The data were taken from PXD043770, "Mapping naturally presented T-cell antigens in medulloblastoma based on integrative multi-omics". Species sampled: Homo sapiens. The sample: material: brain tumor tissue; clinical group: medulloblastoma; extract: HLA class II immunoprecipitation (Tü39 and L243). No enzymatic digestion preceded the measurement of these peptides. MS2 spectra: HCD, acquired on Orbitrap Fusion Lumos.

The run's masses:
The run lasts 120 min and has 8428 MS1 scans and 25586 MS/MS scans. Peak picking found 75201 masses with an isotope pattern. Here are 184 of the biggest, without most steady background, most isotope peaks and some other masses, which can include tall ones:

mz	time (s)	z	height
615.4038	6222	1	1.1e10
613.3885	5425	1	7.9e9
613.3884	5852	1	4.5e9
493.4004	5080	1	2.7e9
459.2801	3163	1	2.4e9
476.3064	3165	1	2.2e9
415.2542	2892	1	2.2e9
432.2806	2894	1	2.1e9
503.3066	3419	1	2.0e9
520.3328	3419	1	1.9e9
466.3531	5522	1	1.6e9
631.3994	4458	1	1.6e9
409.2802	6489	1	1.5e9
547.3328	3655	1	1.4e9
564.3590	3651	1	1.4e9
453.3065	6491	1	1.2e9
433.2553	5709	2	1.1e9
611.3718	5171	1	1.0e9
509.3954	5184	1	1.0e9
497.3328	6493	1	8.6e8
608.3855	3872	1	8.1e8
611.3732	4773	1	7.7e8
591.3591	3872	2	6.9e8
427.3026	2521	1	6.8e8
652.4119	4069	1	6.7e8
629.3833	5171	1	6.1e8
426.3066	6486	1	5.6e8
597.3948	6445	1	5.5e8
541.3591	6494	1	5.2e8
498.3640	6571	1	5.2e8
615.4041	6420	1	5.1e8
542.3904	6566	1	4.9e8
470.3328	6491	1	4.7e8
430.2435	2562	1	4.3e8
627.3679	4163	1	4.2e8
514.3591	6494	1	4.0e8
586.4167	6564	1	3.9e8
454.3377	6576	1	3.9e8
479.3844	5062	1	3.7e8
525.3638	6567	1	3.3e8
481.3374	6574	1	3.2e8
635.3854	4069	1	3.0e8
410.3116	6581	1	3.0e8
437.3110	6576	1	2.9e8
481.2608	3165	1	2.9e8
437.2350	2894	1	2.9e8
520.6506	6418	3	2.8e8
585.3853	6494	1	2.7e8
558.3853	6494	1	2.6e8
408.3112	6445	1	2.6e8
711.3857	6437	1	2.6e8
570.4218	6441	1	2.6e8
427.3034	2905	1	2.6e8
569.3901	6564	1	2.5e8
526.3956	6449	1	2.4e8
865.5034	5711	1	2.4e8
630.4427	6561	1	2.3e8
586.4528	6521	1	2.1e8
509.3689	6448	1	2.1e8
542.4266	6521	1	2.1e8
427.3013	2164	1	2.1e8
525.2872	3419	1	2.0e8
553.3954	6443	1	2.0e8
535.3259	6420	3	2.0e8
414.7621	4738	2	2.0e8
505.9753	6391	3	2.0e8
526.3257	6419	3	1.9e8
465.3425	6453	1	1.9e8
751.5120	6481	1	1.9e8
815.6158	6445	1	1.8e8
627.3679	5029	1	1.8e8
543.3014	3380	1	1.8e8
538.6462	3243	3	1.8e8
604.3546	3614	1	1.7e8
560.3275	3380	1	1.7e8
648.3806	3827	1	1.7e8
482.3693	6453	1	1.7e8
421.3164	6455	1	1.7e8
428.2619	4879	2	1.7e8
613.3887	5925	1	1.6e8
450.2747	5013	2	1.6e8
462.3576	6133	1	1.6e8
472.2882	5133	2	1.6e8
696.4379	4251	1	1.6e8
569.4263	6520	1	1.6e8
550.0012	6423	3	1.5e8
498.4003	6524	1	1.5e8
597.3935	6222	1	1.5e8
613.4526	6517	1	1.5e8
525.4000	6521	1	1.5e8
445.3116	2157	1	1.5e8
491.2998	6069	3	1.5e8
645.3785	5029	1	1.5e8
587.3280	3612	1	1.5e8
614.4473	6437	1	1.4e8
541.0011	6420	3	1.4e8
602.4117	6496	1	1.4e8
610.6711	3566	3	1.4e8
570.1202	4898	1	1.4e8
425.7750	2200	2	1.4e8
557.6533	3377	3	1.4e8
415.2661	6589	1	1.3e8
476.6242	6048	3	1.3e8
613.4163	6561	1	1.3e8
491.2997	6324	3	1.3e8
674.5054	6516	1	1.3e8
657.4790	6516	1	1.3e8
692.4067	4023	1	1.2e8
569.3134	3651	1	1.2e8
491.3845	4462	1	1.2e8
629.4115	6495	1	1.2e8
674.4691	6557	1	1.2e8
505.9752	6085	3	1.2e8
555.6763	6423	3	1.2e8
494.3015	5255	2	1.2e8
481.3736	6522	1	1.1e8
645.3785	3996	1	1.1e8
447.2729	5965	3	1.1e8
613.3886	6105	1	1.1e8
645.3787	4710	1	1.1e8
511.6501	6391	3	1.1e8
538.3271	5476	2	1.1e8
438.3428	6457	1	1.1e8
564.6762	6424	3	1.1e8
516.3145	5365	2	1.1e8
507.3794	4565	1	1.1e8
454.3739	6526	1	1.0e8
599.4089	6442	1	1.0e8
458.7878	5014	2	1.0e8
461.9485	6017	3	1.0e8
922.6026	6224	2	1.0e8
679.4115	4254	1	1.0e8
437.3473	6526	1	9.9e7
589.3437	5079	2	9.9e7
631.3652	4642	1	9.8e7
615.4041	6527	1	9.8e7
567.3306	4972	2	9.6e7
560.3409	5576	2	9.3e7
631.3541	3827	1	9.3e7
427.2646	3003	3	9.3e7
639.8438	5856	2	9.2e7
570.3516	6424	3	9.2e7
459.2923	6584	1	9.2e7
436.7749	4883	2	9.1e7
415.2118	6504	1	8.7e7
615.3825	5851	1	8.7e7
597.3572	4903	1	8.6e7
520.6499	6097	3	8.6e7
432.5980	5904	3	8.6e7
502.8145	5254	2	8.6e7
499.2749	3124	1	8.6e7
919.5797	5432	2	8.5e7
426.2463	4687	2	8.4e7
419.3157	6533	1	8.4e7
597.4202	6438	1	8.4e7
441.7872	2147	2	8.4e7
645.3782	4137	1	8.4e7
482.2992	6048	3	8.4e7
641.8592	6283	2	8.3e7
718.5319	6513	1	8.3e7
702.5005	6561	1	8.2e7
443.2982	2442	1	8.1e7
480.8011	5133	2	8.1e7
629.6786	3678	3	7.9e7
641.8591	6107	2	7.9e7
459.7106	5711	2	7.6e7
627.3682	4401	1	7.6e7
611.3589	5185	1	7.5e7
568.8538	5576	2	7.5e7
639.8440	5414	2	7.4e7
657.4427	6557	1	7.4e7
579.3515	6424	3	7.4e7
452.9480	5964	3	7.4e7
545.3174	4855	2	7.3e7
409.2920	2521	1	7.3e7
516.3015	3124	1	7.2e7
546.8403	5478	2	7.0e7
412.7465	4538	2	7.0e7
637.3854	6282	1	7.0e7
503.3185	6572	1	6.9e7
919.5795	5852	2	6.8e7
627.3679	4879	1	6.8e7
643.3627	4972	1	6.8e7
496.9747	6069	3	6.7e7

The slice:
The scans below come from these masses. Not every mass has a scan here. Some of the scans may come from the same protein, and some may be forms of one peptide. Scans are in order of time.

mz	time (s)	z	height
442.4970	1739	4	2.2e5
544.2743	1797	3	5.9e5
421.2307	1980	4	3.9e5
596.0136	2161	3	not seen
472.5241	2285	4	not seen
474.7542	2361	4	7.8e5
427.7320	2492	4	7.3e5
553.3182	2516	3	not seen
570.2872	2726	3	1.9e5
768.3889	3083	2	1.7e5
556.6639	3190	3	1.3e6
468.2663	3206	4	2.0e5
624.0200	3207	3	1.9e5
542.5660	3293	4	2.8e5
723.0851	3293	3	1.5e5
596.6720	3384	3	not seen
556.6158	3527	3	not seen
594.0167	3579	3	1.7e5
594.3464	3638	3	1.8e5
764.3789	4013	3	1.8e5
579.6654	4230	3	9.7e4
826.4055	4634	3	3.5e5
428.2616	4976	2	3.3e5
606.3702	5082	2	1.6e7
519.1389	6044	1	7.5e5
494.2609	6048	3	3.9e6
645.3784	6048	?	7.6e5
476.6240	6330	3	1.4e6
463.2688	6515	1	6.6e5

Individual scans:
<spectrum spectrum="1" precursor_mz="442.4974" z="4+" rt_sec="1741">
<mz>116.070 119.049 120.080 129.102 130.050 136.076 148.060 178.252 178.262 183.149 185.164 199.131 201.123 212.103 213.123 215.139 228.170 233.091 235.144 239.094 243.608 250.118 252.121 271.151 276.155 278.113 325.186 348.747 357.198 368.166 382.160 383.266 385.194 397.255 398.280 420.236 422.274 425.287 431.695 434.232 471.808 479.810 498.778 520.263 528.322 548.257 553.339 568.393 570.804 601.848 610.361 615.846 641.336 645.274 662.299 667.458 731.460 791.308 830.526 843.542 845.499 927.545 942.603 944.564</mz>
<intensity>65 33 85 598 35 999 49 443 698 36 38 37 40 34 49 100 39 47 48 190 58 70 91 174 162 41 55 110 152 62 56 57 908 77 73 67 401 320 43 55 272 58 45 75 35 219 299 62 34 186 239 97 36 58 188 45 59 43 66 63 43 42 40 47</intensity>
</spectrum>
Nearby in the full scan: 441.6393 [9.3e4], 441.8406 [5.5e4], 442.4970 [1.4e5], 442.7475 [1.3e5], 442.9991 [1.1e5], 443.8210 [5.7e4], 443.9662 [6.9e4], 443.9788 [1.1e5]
Ion assignments: 148.060 -> y1+ +E, 276.155 -> y2+ +K, 843.542 -> y7+, 422.274 -> y7++, 942.603 -> y8+ +V, 471.808 -> y8++, 553.339 -> y9++ +Y, 610.361 -> y10++ +N, 271.151 -> b2+ +RN, 385.194 -> b3+ +N, 548.257 -> b4+ +Y, 662.299 -> b5+ +N, 130.050 -> y1-H2O+, 601.848 -> y10-NH3++, 368.166 -> b3-NH3+, 645.274 -> b5-NH3+, 357.198 -> a3+, 520.263 -> a4+, 228.170 -> internal-KV, 250.118 -> internal-NY-CO, 278.113 -> internal-NY, 136.076 -> immonium Y
Sequence: RNNYNYVIRAKVKE, 99%
Source protein: Secreted frizzled-related protein 3 (FRZB, Q92765)

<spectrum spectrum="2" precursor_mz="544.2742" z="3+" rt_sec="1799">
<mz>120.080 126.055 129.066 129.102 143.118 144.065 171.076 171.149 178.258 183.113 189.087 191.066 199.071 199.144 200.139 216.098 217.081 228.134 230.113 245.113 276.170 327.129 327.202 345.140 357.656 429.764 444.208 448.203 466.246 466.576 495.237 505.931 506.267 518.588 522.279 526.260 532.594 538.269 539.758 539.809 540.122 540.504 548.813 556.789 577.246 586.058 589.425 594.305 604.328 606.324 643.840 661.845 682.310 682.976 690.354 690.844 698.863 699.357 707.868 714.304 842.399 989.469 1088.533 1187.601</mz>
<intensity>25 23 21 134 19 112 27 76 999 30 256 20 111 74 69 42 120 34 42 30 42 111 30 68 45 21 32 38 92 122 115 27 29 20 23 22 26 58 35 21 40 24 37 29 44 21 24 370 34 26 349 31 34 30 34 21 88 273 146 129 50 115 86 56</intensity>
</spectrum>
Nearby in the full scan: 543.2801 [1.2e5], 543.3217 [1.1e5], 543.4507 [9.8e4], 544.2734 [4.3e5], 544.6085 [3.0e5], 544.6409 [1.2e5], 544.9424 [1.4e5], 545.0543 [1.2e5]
Ion assignments: 191.066 -> y2+ +DG, 448.203 -> y4+ +KE, 577.246 -> y5+ +E, 714.304 -> y6+ +H, 357.656 -> y6++, 842.399 -> y7+ +K, 989.469 -> y8+ +F, 495.237 -> y8++, 1088.533 -> y9+ +V, 1187.601 -> y10+ +V, 594.305 -> y10++, 643.840 -> y11++ +V, 707.868 -> y12++ +Q, 505.931 -> y13+++ +T, 217.081 -> b2+ +DT, 345.140 -> b3+ +Q, 444.208 -> b4+ +V, 698.863 -> y12-H2O++, 699.357 -> y12-NH3++, 199.071 -> b2-H2O+, 327.129 -> b3-H2O+, 189.087 -> a2+, 538.269 -> prec-H2O+++, 171.149 -> internal-VV-CO, 199.144 -> internal-VV, 200.139 -> internal-QV-CO, 228.134 -> internal-QV, 230.113 -> internal-TQ, 276.170 -> internal-FK, 327.202 -> internal-QVV, 120.080 -> immonium F, 506.267 -> y13+++ isotope
Sequence: DTQVVVFKHEKEDG, 99%
Source protein: T-complex protein 1 subunit theta (CCT8, P50990)

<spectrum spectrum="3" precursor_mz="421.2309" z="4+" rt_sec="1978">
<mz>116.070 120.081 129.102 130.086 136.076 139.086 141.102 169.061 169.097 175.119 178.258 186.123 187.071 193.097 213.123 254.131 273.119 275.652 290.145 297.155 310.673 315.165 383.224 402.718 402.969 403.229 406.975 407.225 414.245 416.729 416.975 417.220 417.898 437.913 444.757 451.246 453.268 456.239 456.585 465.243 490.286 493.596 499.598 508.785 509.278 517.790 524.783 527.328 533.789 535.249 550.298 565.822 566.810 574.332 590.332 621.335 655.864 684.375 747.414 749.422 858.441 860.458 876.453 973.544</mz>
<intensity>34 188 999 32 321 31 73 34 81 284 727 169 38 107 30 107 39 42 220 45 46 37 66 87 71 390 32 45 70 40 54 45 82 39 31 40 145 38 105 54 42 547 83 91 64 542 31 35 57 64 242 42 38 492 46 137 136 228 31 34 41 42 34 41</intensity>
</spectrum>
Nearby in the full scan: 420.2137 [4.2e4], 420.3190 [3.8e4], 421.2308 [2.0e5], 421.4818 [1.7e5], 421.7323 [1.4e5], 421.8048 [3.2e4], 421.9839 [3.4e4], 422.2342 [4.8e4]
Ion assignments: 175.119 -> y1+ +R, 290.145 -> y2+ +D, 403.229 -> y3+ +L, 550.298 -> y4+ +F, 275.652 -> y4++, 621.335 -> y5+ +A, 749.422 -> y6+ +K, 453.268 -> y7++ +R, 517.790 -> y8++ +E, 574.332 -> y9++ +I, 383.224 -> y9+++, 655.864 -> y10++ +Y, 684.375 -> y11++ +G, 456.585 -> y11+++, 499.598 -> y12+++ +E, 406.975 -> y13++++ +K, 186.123 -> b2+ +GK, 315.165 -> b3+ +E, 535.249 -> b5+ +GY, 566.810 -> b10++, 273.119 -> y2-NH3+, 444.757 -> y7-NH3++, 508.785 -> y8-H2O++, 509.278 -> y8-NH3++, 565.822 -> y9-NH3++, 169.097 -> b2-NH3+, 297.155 -> b3-H2O+, 416.729 -> prec-H2O++++, 416.975 -> prec-NH3++++, 169.061 -> internal-EG-H2O, 187.071 -> internal-EG, 414.245 -> internal-ERK, 527.328 -> internal-IERK, 120.081 -> immonium F, 136.076 -> immonium Y, 407.225 -> y13++++ isotope
Sequence: GKEGYIERKAFLDR, 99%
Source protein: Craniofacial development protein 1 (CFDP1, Q9UEE9)

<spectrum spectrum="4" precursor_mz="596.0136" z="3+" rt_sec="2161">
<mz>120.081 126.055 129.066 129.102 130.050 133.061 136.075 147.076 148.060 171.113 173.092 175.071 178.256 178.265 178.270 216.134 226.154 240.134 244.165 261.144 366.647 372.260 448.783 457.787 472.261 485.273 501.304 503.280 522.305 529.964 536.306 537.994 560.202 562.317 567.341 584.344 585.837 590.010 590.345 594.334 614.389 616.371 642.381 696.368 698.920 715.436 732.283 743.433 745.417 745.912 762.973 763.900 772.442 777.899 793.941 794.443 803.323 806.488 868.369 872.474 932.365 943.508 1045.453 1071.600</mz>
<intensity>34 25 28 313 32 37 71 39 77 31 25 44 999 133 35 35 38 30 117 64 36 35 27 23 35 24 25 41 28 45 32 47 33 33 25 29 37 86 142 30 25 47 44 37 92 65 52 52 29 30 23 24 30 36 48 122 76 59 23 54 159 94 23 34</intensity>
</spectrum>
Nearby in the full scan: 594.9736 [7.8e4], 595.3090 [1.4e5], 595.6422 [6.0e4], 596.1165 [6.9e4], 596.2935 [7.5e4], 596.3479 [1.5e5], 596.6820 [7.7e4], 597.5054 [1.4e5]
Ion assignments: 244.165 -> y2+ +PK, 372.260 -> y3+ +K, 501.304 -> y4+ +E, 614.389 -> y5+ +L, 743.433 -> y6+ +E, 872.474 -> y7+ +E, 943.508 -> y8+ +A, 472.261 -> y8++, 1071.600 -> y9+ +K, 536.306 -> y9++, 585.837 -> y10++ +V, 642.381 -> y11++ +L, 698.920 -> y12++ +L, 762.973 -> y13++ +K, 806.488 -> y14++ +S, 537.994 -> y14+++, 175.071 -> b2+ +SS, 503.280 -> b5+ +SKL, 616.371 -> b6+ +L, 715.436 -> b7+ +V, 457.787 -> b9++ +KA, 522.305 -> b10++ +E, 129.102 -> y1-H2O+, 226.154 -> y2-H2O+, 485.273 -> b5-H2O+, 448.783 -> b9-H2O++, 147.076 -> a2+, 590.010 -> prec-H2O+++, 590.345 -> prec-NH3+++
Sequence: SSSKLLVKAEELEKPK, 99%
Source protein: Craniofacial development protein 1 (CFDP1, Q9UEE9)

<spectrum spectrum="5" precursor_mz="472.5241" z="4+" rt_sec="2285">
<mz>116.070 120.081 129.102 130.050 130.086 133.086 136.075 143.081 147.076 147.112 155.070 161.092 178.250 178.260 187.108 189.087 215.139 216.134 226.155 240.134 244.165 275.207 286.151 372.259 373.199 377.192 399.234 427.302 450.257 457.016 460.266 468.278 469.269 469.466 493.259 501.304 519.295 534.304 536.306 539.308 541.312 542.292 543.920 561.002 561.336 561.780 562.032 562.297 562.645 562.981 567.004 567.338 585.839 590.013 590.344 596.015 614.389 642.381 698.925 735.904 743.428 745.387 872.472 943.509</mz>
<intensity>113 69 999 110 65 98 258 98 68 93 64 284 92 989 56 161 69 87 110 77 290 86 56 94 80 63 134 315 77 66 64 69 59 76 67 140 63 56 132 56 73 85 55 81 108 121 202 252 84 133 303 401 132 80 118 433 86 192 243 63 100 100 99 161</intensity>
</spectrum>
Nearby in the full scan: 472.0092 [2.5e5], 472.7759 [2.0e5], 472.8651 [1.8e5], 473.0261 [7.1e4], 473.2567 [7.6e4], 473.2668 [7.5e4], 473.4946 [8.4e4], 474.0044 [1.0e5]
Against scan 4, the neutral mass is about 101.05 Da heavier. Recurring here: that scan's y5+, y6+, y7+, y8+, y9++, y10++, y11++ and y12++.
Ion assignments: 147.112 -> y1+ +K, 244.165 -> y2+ +P, 372.259 -> y3+ +K, 501.304 -> y4+ +E, 614.389 -> y5+ +L, 743.428 -> y6+ +E, 872.472 -> y7+ +E, 943.509 -> y8+ +A, 536.306 -> y9++ +K, 585.839 -> y10++ +V, 642.381 -> y11++ +L, 698.925 -> y12++ +L, 567.004 -> y15+++ +SSK, 596.015 -> y16+++ +S, 189.087 -> b2+ +TS, 129.102 -> y1-H2O+, 130.086 -> y1-NH3+, 226.155 -> y2-H2O+, 161.092 -> a2+, 468.278 -> internal-LEKP, 567.338 -> y15+++ isotope
Sequence: TSSSKLLVKAEELEKPK, 99%
Source protein: Craniofacial development protein 1 (CFDP1, Q9UEE9)

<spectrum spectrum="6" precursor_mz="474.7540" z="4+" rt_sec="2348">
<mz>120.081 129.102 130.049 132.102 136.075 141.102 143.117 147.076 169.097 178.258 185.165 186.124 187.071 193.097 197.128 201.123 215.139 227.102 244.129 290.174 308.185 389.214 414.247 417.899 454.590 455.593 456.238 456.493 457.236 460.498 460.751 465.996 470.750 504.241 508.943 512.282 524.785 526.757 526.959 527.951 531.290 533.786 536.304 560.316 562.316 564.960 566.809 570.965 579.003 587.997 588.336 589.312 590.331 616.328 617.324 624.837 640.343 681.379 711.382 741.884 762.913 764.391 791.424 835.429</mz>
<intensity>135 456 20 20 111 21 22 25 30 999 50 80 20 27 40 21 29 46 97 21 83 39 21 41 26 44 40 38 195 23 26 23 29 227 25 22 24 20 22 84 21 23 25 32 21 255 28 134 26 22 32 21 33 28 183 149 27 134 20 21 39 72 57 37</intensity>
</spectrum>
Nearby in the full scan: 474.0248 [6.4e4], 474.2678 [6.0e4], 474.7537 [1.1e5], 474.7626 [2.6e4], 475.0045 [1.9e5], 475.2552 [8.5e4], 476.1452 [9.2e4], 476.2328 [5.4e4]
Compared with scan 3, this peptide measures about 214.09 Da heavier. Recurring here: that scan's b2+ and b10++. Moved by the same mass: scan 3's y1+ to 389.214 (y3+ here), y2+ to 504.241 (y4+ here), y3+ to 617.324 (y5+ here), y4+ to 764.391 (y6+ here), y5+ to 835.429 (y7+ here).
Ion assignments: 389.214 -> y3+ +RVD, 504.241 -> y4+ +D, 617.324 -> y5+ +L, 764.391 -> y6+ +F, 835.429 -> y7+ +A, 560.316 -> y9++ +RK, 624.837 -> y10++ +E, 681.379 -> y11++ +I, 454.590 -> y11+++, 762.913 -> y12++ +Y, 508.943 -> y12+++, 791.424 -> y13++ +G, 527.951 -> y13+++, 570.965 -> y14+++ +E, 460.498 -> y15++++ +K, 186.124 -> b2+ +GK, 531.290 -> b9++, 566.809 -> b10++ +A, 640.343 -> b11++ +F, 616.328 -> y10-NH3++, 169.097 -> b2-NH3+, 414.247 -> internal-ERK, 120.081 -> immonium F, 136.075 -> immonium Y, 460.751 -> y15++++ isotope
Sequence: GKEGYIERKAFLDRVD, 99%
Source protein: Craniofacial development protein 1 (CFDP1, Q9UEE9)

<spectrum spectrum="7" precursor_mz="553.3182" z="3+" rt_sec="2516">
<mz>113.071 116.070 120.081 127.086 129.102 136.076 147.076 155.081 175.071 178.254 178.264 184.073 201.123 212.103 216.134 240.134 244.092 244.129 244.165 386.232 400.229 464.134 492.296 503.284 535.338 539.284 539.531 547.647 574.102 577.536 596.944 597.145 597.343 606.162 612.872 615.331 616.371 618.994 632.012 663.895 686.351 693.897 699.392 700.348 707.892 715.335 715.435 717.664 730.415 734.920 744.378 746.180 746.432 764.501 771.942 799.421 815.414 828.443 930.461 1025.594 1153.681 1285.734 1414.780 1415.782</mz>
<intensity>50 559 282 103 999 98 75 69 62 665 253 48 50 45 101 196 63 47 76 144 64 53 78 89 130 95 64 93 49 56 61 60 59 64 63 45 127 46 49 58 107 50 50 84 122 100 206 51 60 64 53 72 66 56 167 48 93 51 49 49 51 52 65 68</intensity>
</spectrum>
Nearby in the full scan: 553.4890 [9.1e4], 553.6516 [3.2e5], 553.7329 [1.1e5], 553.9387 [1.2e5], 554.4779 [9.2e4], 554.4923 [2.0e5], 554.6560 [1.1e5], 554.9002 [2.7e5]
Relative to scan 4, this peptide measures about 128.09 Da lighter. Shared peaks include scan 4's b2+, b5+, b6+ and b7+. Shifted by that mass: that scan's y6+ to 615.331 (y5+ here), y7+ to 744.378 (y6+ here), y8+ to 815.414 (y7+ here).
Ion assignments: 116.070 -> y1+ +P, 244.165 -> y2+ +K, 615.331 -> y5+ +ELE, 744.378 -> y6+ +E, 815.414 -> y7+ +A, 175.071 -> b2+ +SS, 503.284 -> b5+ +SKL, 616.371 -> b6+ +L, 715.435 -> b7+ +V, 1285.734 -> b12+, 1414.780 -> b13+ +E, 707.892 -> b13++, 771.942 -> b14++ +K, 244.092 -> b3-H2O+, 1025.594 -> b10-H2O+, 147.076 -> a2+, 547.647 -> prec-NH3+++, 1415.782 -> b13+ isotope
Sequence: SSSKLLVKAEELEKP, 99%
Source protein: Craniofacial development protein 1 (CFDP1, Q9UEE9)

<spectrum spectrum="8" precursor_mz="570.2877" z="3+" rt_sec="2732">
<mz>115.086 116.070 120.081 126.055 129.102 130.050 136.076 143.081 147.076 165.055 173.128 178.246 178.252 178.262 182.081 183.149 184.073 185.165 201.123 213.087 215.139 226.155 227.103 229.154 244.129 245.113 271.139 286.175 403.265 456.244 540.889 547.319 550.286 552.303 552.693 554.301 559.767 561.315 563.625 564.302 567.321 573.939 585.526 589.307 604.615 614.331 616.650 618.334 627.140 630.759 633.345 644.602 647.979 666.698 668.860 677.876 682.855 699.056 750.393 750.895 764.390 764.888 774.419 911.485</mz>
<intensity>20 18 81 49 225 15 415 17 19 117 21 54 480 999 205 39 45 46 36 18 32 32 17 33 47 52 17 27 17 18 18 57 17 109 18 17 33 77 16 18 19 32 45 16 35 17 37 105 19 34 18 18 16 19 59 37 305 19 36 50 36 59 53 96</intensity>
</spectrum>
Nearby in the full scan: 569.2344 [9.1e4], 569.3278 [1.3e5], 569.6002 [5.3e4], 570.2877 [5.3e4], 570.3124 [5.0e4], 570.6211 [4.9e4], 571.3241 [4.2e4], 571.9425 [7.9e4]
Ion assignments: 182.081 -> y1+ +Y, 143.081 -> b2+ +AA, 271.139 -> b3+ +Q, 774.419 -> b7+, 911.485 -> b8+ +H, 456.244 -> b8++, 561.315 -> b10++ +PI, 682.855 -> b12++ +NE, 764.390 -> b13++ +Y, 552.303 -> b10-H2O++, 115.086 -> a2+, 120.081 -> immonium F, 136.076 -> immonium Y, 764.888 -> b13++ isotope
Sequence: AAQFVTRHPINEYY, 98%
Source protein: Sortilin-related receptor (SORL1, Q92673)

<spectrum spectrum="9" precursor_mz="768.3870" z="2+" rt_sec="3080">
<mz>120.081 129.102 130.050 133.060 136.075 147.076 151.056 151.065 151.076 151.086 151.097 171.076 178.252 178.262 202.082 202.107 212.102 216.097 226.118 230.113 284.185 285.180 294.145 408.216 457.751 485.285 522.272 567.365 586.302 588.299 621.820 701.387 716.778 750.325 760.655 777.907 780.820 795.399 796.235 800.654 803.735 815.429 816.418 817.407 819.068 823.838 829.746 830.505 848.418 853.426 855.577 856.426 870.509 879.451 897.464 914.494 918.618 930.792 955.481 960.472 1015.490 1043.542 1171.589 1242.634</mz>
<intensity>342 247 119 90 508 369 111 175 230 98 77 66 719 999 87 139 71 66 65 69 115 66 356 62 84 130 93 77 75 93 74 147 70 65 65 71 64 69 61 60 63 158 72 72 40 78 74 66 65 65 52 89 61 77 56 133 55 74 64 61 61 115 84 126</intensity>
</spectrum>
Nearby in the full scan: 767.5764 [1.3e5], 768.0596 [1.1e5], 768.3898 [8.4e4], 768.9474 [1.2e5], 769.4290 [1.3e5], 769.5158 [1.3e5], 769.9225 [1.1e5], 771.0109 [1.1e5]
Ion assignments: 147.076 -> y1+ +Q, 294.145 -> y2+ +F, 588.299 -> b6+, 701.387 -> b7+ +I, 815.429 -> b8+ +N, 408.216 -> b8++, 914.494 -> b9+ +V, 457.751 -> b9++, 1043.542 -> b10+ +E, 522.272 -> b10++, 1171.589 -> b11+ +Q, 586.302 -> b11++, 1242.634 -> b12+ +A, 621.820 -> b12++, 130.050 -> y1-NH3+, 171.076 -> b2-H2O+, 897.464 -> b9-NH3+, 120.081 -> immonium F
Sequence: TSAKEAINVEQAFQ, 99%
Source protein: Ras-related protein Rab-7a (RAB7A, P51149)

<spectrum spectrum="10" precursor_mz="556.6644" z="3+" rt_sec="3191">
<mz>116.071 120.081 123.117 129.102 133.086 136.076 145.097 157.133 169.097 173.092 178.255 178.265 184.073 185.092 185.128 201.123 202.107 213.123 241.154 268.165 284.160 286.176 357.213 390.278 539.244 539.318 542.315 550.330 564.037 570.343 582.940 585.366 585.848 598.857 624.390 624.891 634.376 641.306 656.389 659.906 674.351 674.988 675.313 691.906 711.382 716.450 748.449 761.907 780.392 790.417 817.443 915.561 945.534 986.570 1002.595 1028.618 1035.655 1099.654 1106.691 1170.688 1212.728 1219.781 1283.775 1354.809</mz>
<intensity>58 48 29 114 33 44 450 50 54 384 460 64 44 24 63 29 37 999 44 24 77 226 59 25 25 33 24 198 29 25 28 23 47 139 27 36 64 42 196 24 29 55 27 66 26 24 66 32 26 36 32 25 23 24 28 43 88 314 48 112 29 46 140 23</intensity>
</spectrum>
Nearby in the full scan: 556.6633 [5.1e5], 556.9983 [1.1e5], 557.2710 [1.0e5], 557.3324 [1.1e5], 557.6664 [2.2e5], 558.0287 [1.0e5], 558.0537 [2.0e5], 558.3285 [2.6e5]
Ion assignments: 116.071 -> y1+ +P, 213.123 -> y2+ +P, 284.160 -> y3+ +A, 656.389 -> y12++, 691.906 -> y13++ +A, 748.449 -> y14++ +L, 173.092 -> b2+ +TA, 286.176 -> b3+ +L, 357.213 -> b4+ +A, 598.857 -> y11-H2O++, 624.390 -> y12-CH4SO++, 659.906 -> y13-CH4SO++, 716.450 -> y14-CH4SO++, 268.165 -> b3-H2O+, 145.097 -> a2+, 157.133 -> internal-AL-CO, 169.097 -> internal-AP, 185.092 -> internal-PS, 185.128 -> internal-AL, 674.351 -> internal-PSTM(ox)KI, 624.891 -> y12-CH4SO++ isotope
Sequence: TALAPSTM(ox)KIKIIAPP, 90%
Source protein: Actin, cytoplasmic 2 (ACTG1, P63261) (or a close relative)

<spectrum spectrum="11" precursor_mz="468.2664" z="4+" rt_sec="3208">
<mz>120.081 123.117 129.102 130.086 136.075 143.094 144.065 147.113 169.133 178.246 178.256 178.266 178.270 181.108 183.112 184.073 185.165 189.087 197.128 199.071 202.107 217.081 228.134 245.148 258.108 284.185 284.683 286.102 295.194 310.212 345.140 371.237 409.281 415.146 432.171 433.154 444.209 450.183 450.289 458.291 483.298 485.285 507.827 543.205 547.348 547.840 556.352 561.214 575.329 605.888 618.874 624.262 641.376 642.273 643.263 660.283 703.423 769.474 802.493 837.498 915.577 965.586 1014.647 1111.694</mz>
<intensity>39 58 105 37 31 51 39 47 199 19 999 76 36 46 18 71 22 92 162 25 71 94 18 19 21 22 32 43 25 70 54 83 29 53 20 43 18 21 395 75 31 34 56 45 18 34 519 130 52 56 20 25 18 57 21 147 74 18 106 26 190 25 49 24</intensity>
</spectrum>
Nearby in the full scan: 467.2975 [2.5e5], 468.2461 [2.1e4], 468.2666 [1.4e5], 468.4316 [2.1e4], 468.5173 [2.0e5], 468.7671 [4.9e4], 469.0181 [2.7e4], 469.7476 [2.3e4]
Ion assignments: 147.113 -> y1+ +K, 575.329 -> y4+ +NWK, 703.423 -> y5+ +K, 802.493 -> y6+ +V, 915.577 -> y7+ +L, 458.291 -> y7++, 1014.647 -> y8+ +V, 507.827 -> y8++, 1111.694 -> y9+ +P, 556.352 -> y9++, 371.237 -> y9+++, 605.888 -> y10++ +V, 217.081 -> b2+ +DT, 433.154 -> b4+ +SE, 561.214 -> b5+ +Q, 660.283 -> b6+ +V, 129.102 -> y1-H2O+, 130.086 -> y1-NH3+, 547.840 -> y9-NH3++, 199.071 -> b2-H2O+, 286.102 -> b3-H2O+, 415.146 -> b4-H2O+, 543.205 -> b5-H2O+, 642.273 -> b6-H2O+, 189.087 -> a2+, 169.133 -> internal-VP-CO, 197.128 -> internal-VP, 228.134 -> internal-QV, 258.108 -> internal-EQ, 310.212 -> internal-PVL, 345.140 -> internal-SEQ, 409.281 -> internal-VPVL, 444.209 -> internal-SEQV
Sequence: DTSEQVVPVLVKNWKK, 99%
Source protein: Multidrug resistance-associated protein 1 (ABCC1, P33527)

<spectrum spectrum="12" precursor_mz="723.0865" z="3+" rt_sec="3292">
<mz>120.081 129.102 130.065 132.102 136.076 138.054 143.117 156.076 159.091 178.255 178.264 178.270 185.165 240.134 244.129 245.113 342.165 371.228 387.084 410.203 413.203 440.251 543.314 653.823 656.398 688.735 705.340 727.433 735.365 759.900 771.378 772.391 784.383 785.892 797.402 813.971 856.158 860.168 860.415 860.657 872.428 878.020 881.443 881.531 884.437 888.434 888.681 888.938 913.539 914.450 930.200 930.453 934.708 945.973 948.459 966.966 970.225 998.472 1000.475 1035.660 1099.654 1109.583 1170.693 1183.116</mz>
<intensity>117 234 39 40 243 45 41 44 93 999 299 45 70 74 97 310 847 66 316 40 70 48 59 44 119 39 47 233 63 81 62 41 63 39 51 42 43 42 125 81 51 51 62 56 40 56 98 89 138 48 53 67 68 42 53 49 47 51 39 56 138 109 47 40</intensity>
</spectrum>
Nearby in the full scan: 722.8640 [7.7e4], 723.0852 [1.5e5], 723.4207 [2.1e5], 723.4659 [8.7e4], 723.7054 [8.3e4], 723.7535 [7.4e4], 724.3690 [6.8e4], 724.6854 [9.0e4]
Ion assignments: 245.113 -> y2+ +PE, 342.165 -> y3+ +P, 413.203 -> y4+ +A, 371.228 -> b3+ +KEI, 543.314 -> b5+ +TA, 656.398 -> b6+ +L, 727.433 -> b7+ +A, 878.020 -> b16++, 913.539 -> b17++ +A, 240.134 -> b2-H2O+
Sequence: KEITALAPSTM(ox)KIKIIAPPE, 90%
Source protein: Actin, cytoplasmic 2 (ACTG1, P63261) (or a close relative)

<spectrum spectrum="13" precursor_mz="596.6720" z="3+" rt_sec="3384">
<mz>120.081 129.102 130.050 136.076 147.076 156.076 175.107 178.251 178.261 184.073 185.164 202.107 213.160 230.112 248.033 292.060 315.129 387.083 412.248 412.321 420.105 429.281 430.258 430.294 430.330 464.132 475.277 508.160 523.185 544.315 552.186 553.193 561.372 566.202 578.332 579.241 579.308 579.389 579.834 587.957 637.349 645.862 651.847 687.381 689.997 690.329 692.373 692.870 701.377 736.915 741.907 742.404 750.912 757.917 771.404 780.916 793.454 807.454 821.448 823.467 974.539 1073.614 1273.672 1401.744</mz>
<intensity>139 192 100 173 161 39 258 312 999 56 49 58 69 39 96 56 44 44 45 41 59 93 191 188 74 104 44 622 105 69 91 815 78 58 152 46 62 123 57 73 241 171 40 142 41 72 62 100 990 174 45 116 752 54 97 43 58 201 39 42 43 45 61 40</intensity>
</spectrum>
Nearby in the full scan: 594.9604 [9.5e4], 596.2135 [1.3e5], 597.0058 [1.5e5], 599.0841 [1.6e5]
Ion assignments: 175.107 -> y2+ +VG, 701.377 -> y7+, 780.916 -> y14++, 544.315 -> b9++, 579.834 -> b10++ +A, 637.349 -> b11++ +D, 1401.744 -> b12+ +Q, 750.912 -> b13++ +V, 807.454 -> b14++ +L, 821.448 -> y15-H2O++, 692.373 -> b12-H2O++, 692.870 -> b12-NH3++, 741.907 -> b13-H2O++, 742.404 -> b13-NH3++, 315.129 -> internal-ADQ, 120.081 -> immonium F
Sequence: KVEVFRQTVADQVLVG, 90%
Source protein: Eukaryotic translation initiation factor 6 (EIF6, P56537)

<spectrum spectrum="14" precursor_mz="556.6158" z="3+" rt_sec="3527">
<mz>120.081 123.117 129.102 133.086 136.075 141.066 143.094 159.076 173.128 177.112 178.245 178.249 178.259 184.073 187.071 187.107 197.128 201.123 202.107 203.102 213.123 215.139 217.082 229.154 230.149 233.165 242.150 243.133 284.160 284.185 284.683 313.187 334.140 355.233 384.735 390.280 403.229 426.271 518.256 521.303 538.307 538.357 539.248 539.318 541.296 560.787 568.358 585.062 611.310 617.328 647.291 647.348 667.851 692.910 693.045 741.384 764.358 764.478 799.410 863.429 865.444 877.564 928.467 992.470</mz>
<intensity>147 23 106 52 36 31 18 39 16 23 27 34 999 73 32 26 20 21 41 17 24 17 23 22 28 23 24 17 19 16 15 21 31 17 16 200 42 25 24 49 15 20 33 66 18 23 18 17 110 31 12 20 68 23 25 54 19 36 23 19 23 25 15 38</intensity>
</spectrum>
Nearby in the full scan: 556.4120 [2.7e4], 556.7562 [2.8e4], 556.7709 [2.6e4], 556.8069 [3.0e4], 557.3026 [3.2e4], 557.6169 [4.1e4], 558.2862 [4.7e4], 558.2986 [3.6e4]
Ion assignments: 403.229 -> y3+ +DRL, 518.256 -> y4+ +D, 617.328 -> y5+ +V, 764.358 -> y6+ +M(ox), 863.429 -> y7+ +V, 992.470 -> y8+ +E, 560.787 -> y9++ +K, 611.310 -> y10++ +T, 667.851 -> y11++ +L, 741.384 -> y12++ +F, 187.071 -> b2+ +AD, 334.140 -> b3+ +F, 928.467 -> y8-CH4SO+, 159.076 -> a2+, 120.081 -> immonium F
Sequence: ADFLTKEVM(ox)VDDRL, 99%
Source protein: Ras-related protein Rab-7a (RAB7A, P51149)

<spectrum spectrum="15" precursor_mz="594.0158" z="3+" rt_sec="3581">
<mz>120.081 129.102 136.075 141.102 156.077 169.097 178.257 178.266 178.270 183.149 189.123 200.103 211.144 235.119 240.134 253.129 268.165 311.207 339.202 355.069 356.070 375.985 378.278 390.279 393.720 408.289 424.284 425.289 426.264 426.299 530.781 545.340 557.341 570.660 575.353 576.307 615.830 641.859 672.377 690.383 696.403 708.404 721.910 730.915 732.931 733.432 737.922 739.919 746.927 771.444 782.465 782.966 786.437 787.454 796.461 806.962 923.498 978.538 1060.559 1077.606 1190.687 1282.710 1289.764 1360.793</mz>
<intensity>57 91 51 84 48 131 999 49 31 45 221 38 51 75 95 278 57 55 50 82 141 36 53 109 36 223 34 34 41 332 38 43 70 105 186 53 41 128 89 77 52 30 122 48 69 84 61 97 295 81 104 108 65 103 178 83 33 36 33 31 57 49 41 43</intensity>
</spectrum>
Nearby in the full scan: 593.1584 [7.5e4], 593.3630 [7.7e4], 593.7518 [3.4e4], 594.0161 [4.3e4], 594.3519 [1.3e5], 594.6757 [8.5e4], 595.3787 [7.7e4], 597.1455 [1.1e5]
Ion assignments: 189.123 -> y2+ +IG, 200.103 -> b2+ +AQ, 1282.710 -> b11+, 641.859 -> b11++, 690.383 -> b12++ +P, 746.927 -> b13++ +L, 796.461 -> b14++ +V, 782.465 -> y14-NH3++, 576.307 -> b10-H2O++, 737.922 -> b13-H2O++, 787.454 -> b14-H2O++, 782.966 -> y14-NH3++ isotope
Sequence: AQEEVKRIQSIPLVIG, 90%
Source protein: 26S proteasome regulatory subunit 6B (PSMC4, P43686)
Probably co-isolated: APAVVIAVHSQTIQIPH, 3+, precursor 594.34. Ions: 156.077 -> y1+, 169.097 -> b2+, 240.134 -> b3+, 253.129 -> y2+, 339.202 -> b4+, 708.404 -> y6+, 923.498 -> y8+, 1060.559 -> y9+

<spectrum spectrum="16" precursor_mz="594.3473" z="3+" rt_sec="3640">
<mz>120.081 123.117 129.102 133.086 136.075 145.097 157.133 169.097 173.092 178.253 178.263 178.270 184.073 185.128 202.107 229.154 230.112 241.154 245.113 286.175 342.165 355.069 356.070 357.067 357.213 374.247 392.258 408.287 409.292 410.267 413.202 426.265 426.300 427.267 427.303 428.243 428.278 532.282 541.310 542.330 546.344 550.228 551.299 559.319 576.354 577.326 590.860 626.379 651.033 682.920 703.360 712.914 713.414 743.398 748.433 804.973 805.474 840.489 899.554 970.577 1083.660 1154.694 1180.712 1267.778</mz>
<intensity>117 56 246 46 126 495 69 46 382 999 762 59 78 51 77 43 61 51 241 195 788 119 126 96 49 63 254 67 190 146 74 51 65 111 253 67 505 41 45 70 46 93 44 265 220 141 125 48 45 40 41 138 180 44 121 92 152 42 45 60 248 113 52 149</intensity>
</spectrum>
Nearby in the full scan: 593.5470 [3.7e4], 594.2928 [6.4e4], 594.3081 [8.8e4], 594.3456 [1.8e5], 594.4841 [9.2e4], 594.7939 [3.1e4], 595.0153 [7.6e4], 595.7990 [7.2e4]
Relative to scan 10, the neutral mass is about 113.05 Da heavier. Shared peaks include scan 10's b2+, b3+ and b4+. Moved by the same mass, divided by the ion's charge: that scan's y12++ to 712.914 (y13++ here), y13++ to 748.433 (y14++ here), y14++ to 804.973 (y15++ here).
Ion assignments: 245.113 -> y2+ +PE, 342.165 -> y3+ +P, 413.202 -> y4+ +A, 712.914 -> y13++, 748.433 -> y14++ +A, 804.973 -> y15++ +L, 840.489 -> y16++ +A, 173.092 -> b2+ +TA, 286.175 -> b3+ +L, 357.213 -> b4+ +A, 145.097 -> a2+, 713.414 -> y13++ isotope, 805.474 -> y15++ isotope
Sequence: TALAPSTMKIKIIAPPE, 90%
Source protein: Actin, cytoplasmic 2 (ACTG1, P63261) (or a close relative)

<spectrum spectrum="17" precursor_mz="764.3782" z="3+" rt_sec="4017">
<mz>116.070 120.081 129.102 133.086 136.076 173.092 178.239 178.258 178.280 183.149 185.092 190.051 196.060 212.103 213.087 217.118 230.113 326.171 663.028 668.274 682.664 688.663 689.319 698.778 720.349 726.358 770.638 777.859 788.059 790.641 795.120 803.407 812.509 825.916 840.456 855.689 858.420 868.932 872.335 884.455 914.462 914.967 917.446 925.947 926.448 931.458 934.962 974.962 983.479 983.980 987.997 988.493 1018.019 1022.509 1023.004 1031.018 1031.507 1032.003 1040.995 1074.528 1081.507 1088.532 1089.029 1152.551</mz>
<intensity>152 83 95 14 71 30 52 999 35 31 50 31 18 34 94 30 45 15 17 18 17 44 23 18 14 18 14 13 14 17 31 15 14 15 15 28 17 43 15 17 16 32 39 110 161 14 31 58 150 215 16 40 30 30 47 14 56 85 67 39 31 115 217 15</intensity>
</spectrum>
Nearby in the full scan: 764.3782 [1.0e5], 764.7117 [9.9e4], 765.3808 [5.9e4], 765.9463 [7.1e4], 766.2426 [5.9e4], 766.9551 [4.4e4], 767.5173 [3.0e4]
Ion assignments: 116.070 -> y1+ +P, 230.113 -> y2+ +N, 934.962 -> y16++, 983.479 -> y17++ +P, 1040.995 -> y18++ +D, 326.171 -> b3+ +LPD, 1152.551 -> b10+, 914.462 -> b16++, 987.997 -> b17++ +F, 1031.507 -> b18++ +S, 1088.532 -> b19++ +N, 212.103 -> y2-H2O+, 213.087 -> y2-NH3+, 925.947 -> y16-H2O++, 926.448 -> y16-NH3++, 974.962 -> y17-NH3++, 1022.509 -> b18-H2O++, 1023.004 -> b18-NH3++, 183.149 -> a2+, 120.081 -> immonium F, 136.076 -> immonium Y, 914.967 -> b16++ isotope, 983.980 -> y17++ isotope, 1032.003 -> b18++ isotope, 1089.029 -> b19++ isotope
Sequence: LPDPSGQWRDTRVYGVFSNP, 90%
Source protein: Semaphorin-7A (SEMA7A, O75326)

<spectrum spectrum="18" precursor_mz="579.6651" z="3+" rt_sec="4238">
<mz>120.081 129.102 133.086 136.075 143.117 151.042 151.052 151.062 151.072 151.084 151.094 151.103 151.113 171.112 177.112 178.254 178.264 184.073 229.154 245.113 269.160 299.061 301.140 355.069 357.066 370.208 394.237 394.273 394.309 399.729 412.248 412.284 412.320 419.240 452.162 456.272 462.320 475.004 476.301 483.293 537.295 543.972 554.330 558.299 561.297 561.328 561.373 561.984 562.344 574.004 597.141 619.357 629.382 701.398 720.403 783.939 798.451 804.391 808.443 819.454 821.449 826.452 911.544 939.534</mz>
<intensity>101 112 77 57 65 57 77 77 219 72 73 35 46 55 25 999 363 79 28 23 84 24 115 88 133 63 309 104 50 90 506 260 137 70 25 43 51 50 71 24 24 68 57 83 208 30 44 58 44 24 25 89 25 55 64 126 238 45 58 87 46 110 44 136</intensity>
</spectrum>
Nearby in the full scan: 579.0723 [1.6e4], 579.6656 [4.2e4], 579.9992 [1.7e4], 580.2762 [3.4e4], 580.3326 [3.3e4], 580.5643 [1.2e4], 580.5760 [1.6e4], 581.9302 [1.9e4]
Ion assignments: 269.160 -> y2+ +HL, 370.208 -> y3+ +T, 483.293 -> y4+ +L, 554.330 -> y5+ +A, 701.398 -> y6+ +F, 798.451 -> y7+ +P, 399.729 -> y7++, 456.272 -> y8++ +L, 783.939 -> y14++, 819.454 -> y15++ +A, 171.112 -> b2+ +VA, 826.452 -> b8+, 939.534 -> b9+ +L, 808.443 -> b8-H2O+, 143.117 -> a2+, 911.544 -> a9+, 120.081 -> immonium F
Sequence: VAGNRLQSLPFALTHL, 99%
Source protein: Protein scribble homolog (SCRIB, Q14160)

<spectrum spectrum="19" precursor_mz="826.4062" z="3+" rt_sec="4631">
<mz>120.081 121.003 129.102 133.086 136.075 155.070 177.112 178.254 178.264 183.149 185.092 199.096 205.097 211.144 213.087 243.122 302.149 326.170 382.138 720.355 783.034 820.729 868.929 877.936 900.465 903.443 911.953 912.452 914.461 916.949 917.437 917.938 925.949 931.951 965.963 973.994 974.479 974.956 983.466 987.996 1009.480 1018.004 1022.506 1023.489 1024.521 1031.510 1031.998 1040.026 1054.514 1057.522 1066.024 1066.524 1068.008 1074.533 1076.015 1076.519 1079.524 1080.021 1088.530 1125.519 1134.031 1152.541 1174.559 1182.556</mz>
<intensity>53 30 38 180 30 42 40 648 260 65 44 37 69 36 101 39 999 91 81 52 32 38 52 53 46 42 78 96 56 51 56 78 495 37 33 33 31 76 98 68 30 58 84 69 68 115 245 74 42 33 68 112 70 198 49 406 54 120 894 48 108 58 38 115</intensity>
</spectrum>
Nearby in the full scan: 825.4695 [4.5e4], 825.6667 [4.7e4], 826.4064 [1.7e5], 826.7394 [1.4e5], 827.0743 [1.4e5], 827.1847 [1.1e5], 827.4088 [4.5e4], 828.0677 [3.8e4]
Against scan 17, this peptide measures about 186.08 Da heavier. The peaks in common include that scan's b3+, b10+, b16++, b17++, b18++ and b19++. Moved by the same mass, divided by the ion's charge: scan 17's y1+ to 302.149 (y2+ here), y17++ to 1076.519 (y18++ here), y18++ to 1134.031 (y19++ here).
Ion assignments: 205.097 -> y1+ +W, 302.149 -> y2+ +P, 1076.519 -> y18++, 1134.031 -> y19++ +D, 1182.556 -> y20++ +P, 211.144 -> b2+ +LP, 326.170 -> b3+ +D, 1152.541 -> b10+, 914.461 -> b16++, 987.996 -> b17++ +F, 1031.510 -> b18++ +S, 1088.530 -> b19++ +N, 1068.008 -> y18-NH3++, 1125.519 -> y19-NH3++, 1022.506 -> b18-H2O++, 1079.524 -> b19-H2O++, 1080.021 -> b19-NH3++, 183.149 -> a2+, 820.729 -> prec-NH3+++, 185.092 -> internal-PS, 213.087 -> internal-PD, 120.081 -> immonium F, 136.075 -> immonium Y
Sequence: LPDPSGQWRDTRVYGVFSNPW, 90%
Source protein: Semaphorin-7A (SEMA7A, O75326)

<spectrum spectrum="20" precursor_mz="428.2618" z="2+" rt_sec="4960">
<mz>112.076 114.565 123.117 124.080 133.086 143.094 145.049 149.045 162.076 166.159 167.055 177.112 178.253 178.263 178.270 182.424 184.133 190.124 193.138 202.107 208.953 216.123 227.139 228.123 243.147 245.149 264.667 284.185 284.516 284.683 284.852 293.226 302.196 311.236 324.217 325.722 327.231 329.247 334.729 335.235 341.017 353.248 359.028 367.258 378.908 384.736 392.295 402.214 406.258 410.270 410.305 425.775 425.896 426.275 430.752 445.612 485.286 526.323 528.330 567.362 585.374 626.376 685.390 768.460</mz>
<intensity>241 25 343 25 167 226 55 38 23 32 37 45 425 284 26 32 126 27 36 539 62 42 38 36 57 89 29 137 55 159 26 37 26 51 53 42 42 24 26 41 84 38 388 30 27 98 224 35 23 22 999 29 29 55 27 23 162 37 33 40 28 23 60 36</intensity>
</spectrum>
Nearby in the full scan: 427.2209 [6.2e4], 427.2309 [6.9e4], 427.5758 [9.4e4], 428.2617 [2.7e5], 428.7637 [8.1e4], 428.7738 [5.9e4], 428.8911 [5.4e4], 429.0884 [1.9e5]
Ion assignments: none
Sequence: unassigned

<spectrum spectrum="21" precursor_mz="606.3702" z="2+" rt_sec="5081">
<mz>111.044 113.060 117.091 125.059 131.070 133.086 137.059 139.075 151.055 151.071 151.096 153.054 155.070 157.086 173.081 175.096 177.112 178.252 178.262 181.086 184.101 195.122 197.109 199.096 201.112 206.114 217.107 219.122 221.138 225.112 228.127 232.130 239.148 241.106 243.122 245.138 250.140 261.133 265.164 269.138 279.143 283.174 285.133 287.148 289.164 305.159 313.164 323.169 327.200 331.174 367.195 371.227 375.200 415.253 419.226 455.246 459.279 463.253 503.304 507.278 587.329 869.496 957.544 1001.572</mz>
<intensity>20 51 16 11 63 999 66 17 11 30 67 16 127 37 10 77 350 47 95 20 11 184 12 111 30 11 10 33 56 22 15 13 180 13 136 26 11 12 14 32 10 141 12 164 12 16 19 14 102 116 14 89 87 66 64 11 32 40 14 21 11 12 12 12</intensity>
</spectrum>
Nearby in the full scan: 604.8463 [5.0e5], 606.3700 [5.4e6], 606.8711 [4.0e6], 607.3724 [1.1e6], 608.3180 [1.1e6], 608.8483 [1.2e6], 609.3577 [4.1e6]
Ion assignments: none
Sequence: no reliable match

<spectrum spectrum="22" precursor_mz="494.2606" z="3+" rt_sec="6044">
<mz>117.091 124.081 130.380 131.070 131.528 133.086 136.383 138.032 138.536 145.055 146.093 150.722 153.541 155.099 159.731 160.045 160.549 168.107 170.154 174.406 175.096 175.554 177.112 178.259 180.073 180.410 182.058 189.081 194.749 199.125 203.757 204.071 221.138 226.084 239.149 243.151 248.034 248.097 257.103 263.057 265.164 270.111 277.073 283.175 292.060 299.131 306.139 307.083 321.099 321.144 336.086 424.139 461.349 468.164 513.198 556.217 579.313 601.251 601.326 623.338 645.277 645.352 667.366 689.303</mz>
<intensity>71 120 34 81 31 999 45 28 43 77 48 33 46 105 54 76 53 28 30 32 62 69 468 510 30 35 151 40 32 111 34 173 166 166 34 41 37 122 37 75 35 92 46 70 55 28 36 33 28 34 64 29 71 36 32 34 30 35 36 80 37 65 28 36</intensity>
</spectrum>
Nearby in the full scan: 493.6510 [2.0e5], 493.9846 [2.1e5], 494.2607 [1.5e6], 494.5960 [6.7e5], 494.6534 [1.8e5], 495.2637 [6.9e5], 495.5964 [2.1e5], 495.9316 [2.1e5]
Ion assignments: none
Sequence: unassigned

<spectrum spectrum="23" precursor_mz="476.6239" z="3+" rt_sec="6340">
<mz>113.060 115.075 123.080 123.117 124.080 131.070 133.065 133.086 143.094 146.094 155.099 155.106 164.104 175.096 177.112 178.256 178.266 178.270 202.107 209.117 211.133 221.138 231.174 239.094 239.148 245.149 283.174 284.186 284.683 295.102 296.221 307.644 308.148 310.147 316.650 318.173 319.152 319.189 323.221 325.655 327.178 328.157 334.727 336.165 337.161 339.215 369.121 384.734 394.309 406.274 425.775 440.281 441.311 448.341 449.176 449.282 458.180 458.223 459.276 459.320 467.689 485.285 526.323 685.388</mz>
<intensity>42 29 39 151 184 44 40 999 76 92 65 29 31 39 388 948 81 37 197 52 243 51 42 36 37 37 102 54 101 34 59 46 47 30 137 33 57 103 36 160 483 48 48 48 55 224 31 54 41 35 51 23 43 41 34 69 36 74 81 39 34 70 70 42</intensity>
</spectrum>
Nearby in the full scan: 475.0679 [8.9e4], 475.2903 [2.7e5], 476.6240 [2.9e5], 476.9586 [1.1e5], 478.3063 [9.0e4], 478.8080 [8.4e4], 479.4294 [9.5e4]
Ion assignments: none
Sequence: none found

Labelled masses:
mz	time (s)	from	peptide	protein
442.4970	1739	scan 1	RNNYNYVIRAKVKE	FRZB
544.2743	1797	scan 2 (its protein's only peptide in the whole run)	DTQVVVFKHEKEDG	CCT8 (rests on one peptide)
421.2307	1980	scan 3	GKEGYIERKAFLDR	CFDP1
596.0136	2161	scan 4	SSSKLLVKAEELEKPK	CFDP1
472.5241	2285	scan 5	TSSSKLLVKAEELEKPK	CFDP1
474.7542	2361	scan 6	GKEGYIERKAFLDRVD	CFDP1
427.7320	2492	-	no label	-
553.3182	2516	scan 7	SSSKLLVKAEELEKP	CFDP1
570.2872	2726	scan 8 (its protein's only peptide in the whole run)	AAQFVTRHPINEYY	SORL1 (rests on one peptide)
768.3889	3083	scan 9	TSAKEAINVEQAFQ	RAB7A
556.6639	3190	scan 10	TALAPSTM(ox)KIKIIAPP	ACTG1 (or a close relative)
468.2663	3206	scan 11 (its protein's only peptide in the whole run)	DTSEQVVPVLVKNWKK	ABCC1 (rests on one peptide)
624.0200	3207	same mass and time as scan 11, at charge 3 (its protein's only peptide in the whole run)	DTSEQVVPVLVKNWKK	ABCC1 (rests on one peptide)
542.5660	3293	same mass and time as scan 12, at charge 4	KEITALAPSTM(ox)KIKIIAPPE	ACTG1 (or a close relative)
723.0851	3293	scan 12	KEITALAPSTM(ox)KIKIIAPPE	ACTG1 (or a close relative)
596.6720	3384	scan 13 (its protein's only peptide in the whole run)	KVEVFRQTVADQVLVG	EIF6 (rests on one peptide)
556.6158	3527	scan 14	ADFLTKEVM(ox)VDDRL	RAB7A
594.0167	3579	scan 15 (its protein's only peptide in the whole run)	AQEEVKRIQSIPLVIG	PSMC4 (rests on one peptide)
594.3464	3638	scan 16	TALAPSTMKIKIIAPPE	ACTG1 (or a close relative)
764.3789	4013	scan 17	LPDPSGQWRDTRVYGVFSNP	SEMA7A
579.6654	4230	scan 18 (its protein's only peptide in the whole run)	VAGNRLQSLPFALTHL	SCRIB (rests on one peptide)
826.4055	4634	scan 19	LPDPSGQWRDTRVYGVFSNPW	SEMA7A
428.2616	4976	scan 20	no label	-
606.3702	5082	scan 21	no label	-
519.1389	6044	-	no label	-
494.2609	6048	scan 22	no label	-
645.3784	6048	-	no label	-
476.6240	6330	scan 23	no label	-
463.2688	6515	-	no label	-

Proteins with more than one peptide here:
- Scans 3, 4, 5, 6 and 7: 5 peptides of Craniofacial development protein 1 (CFDP1, Q9UEE9). These scans cover residues 142-158 and 267-282 of its 299 residues.
- Scans 9 and 14: 2 peptides of Ras-related protein Rab-7a (RAB7A, P51149). These scans cover residues 43-56 and 154-167 of its 207 residues.
- Scans 10, 12 and 16: 3 peptides of Actin, cytoplasmic 2 (ACTG1, P63261). These scans cover residues 315-334 of its 375 residues. Each could also come from a close relative.
- Scans 17 and 19: 2 peptides of Semaphorin-7A (SEMA7A, O75326). These scans cover residues 309-329 of its 666 residues.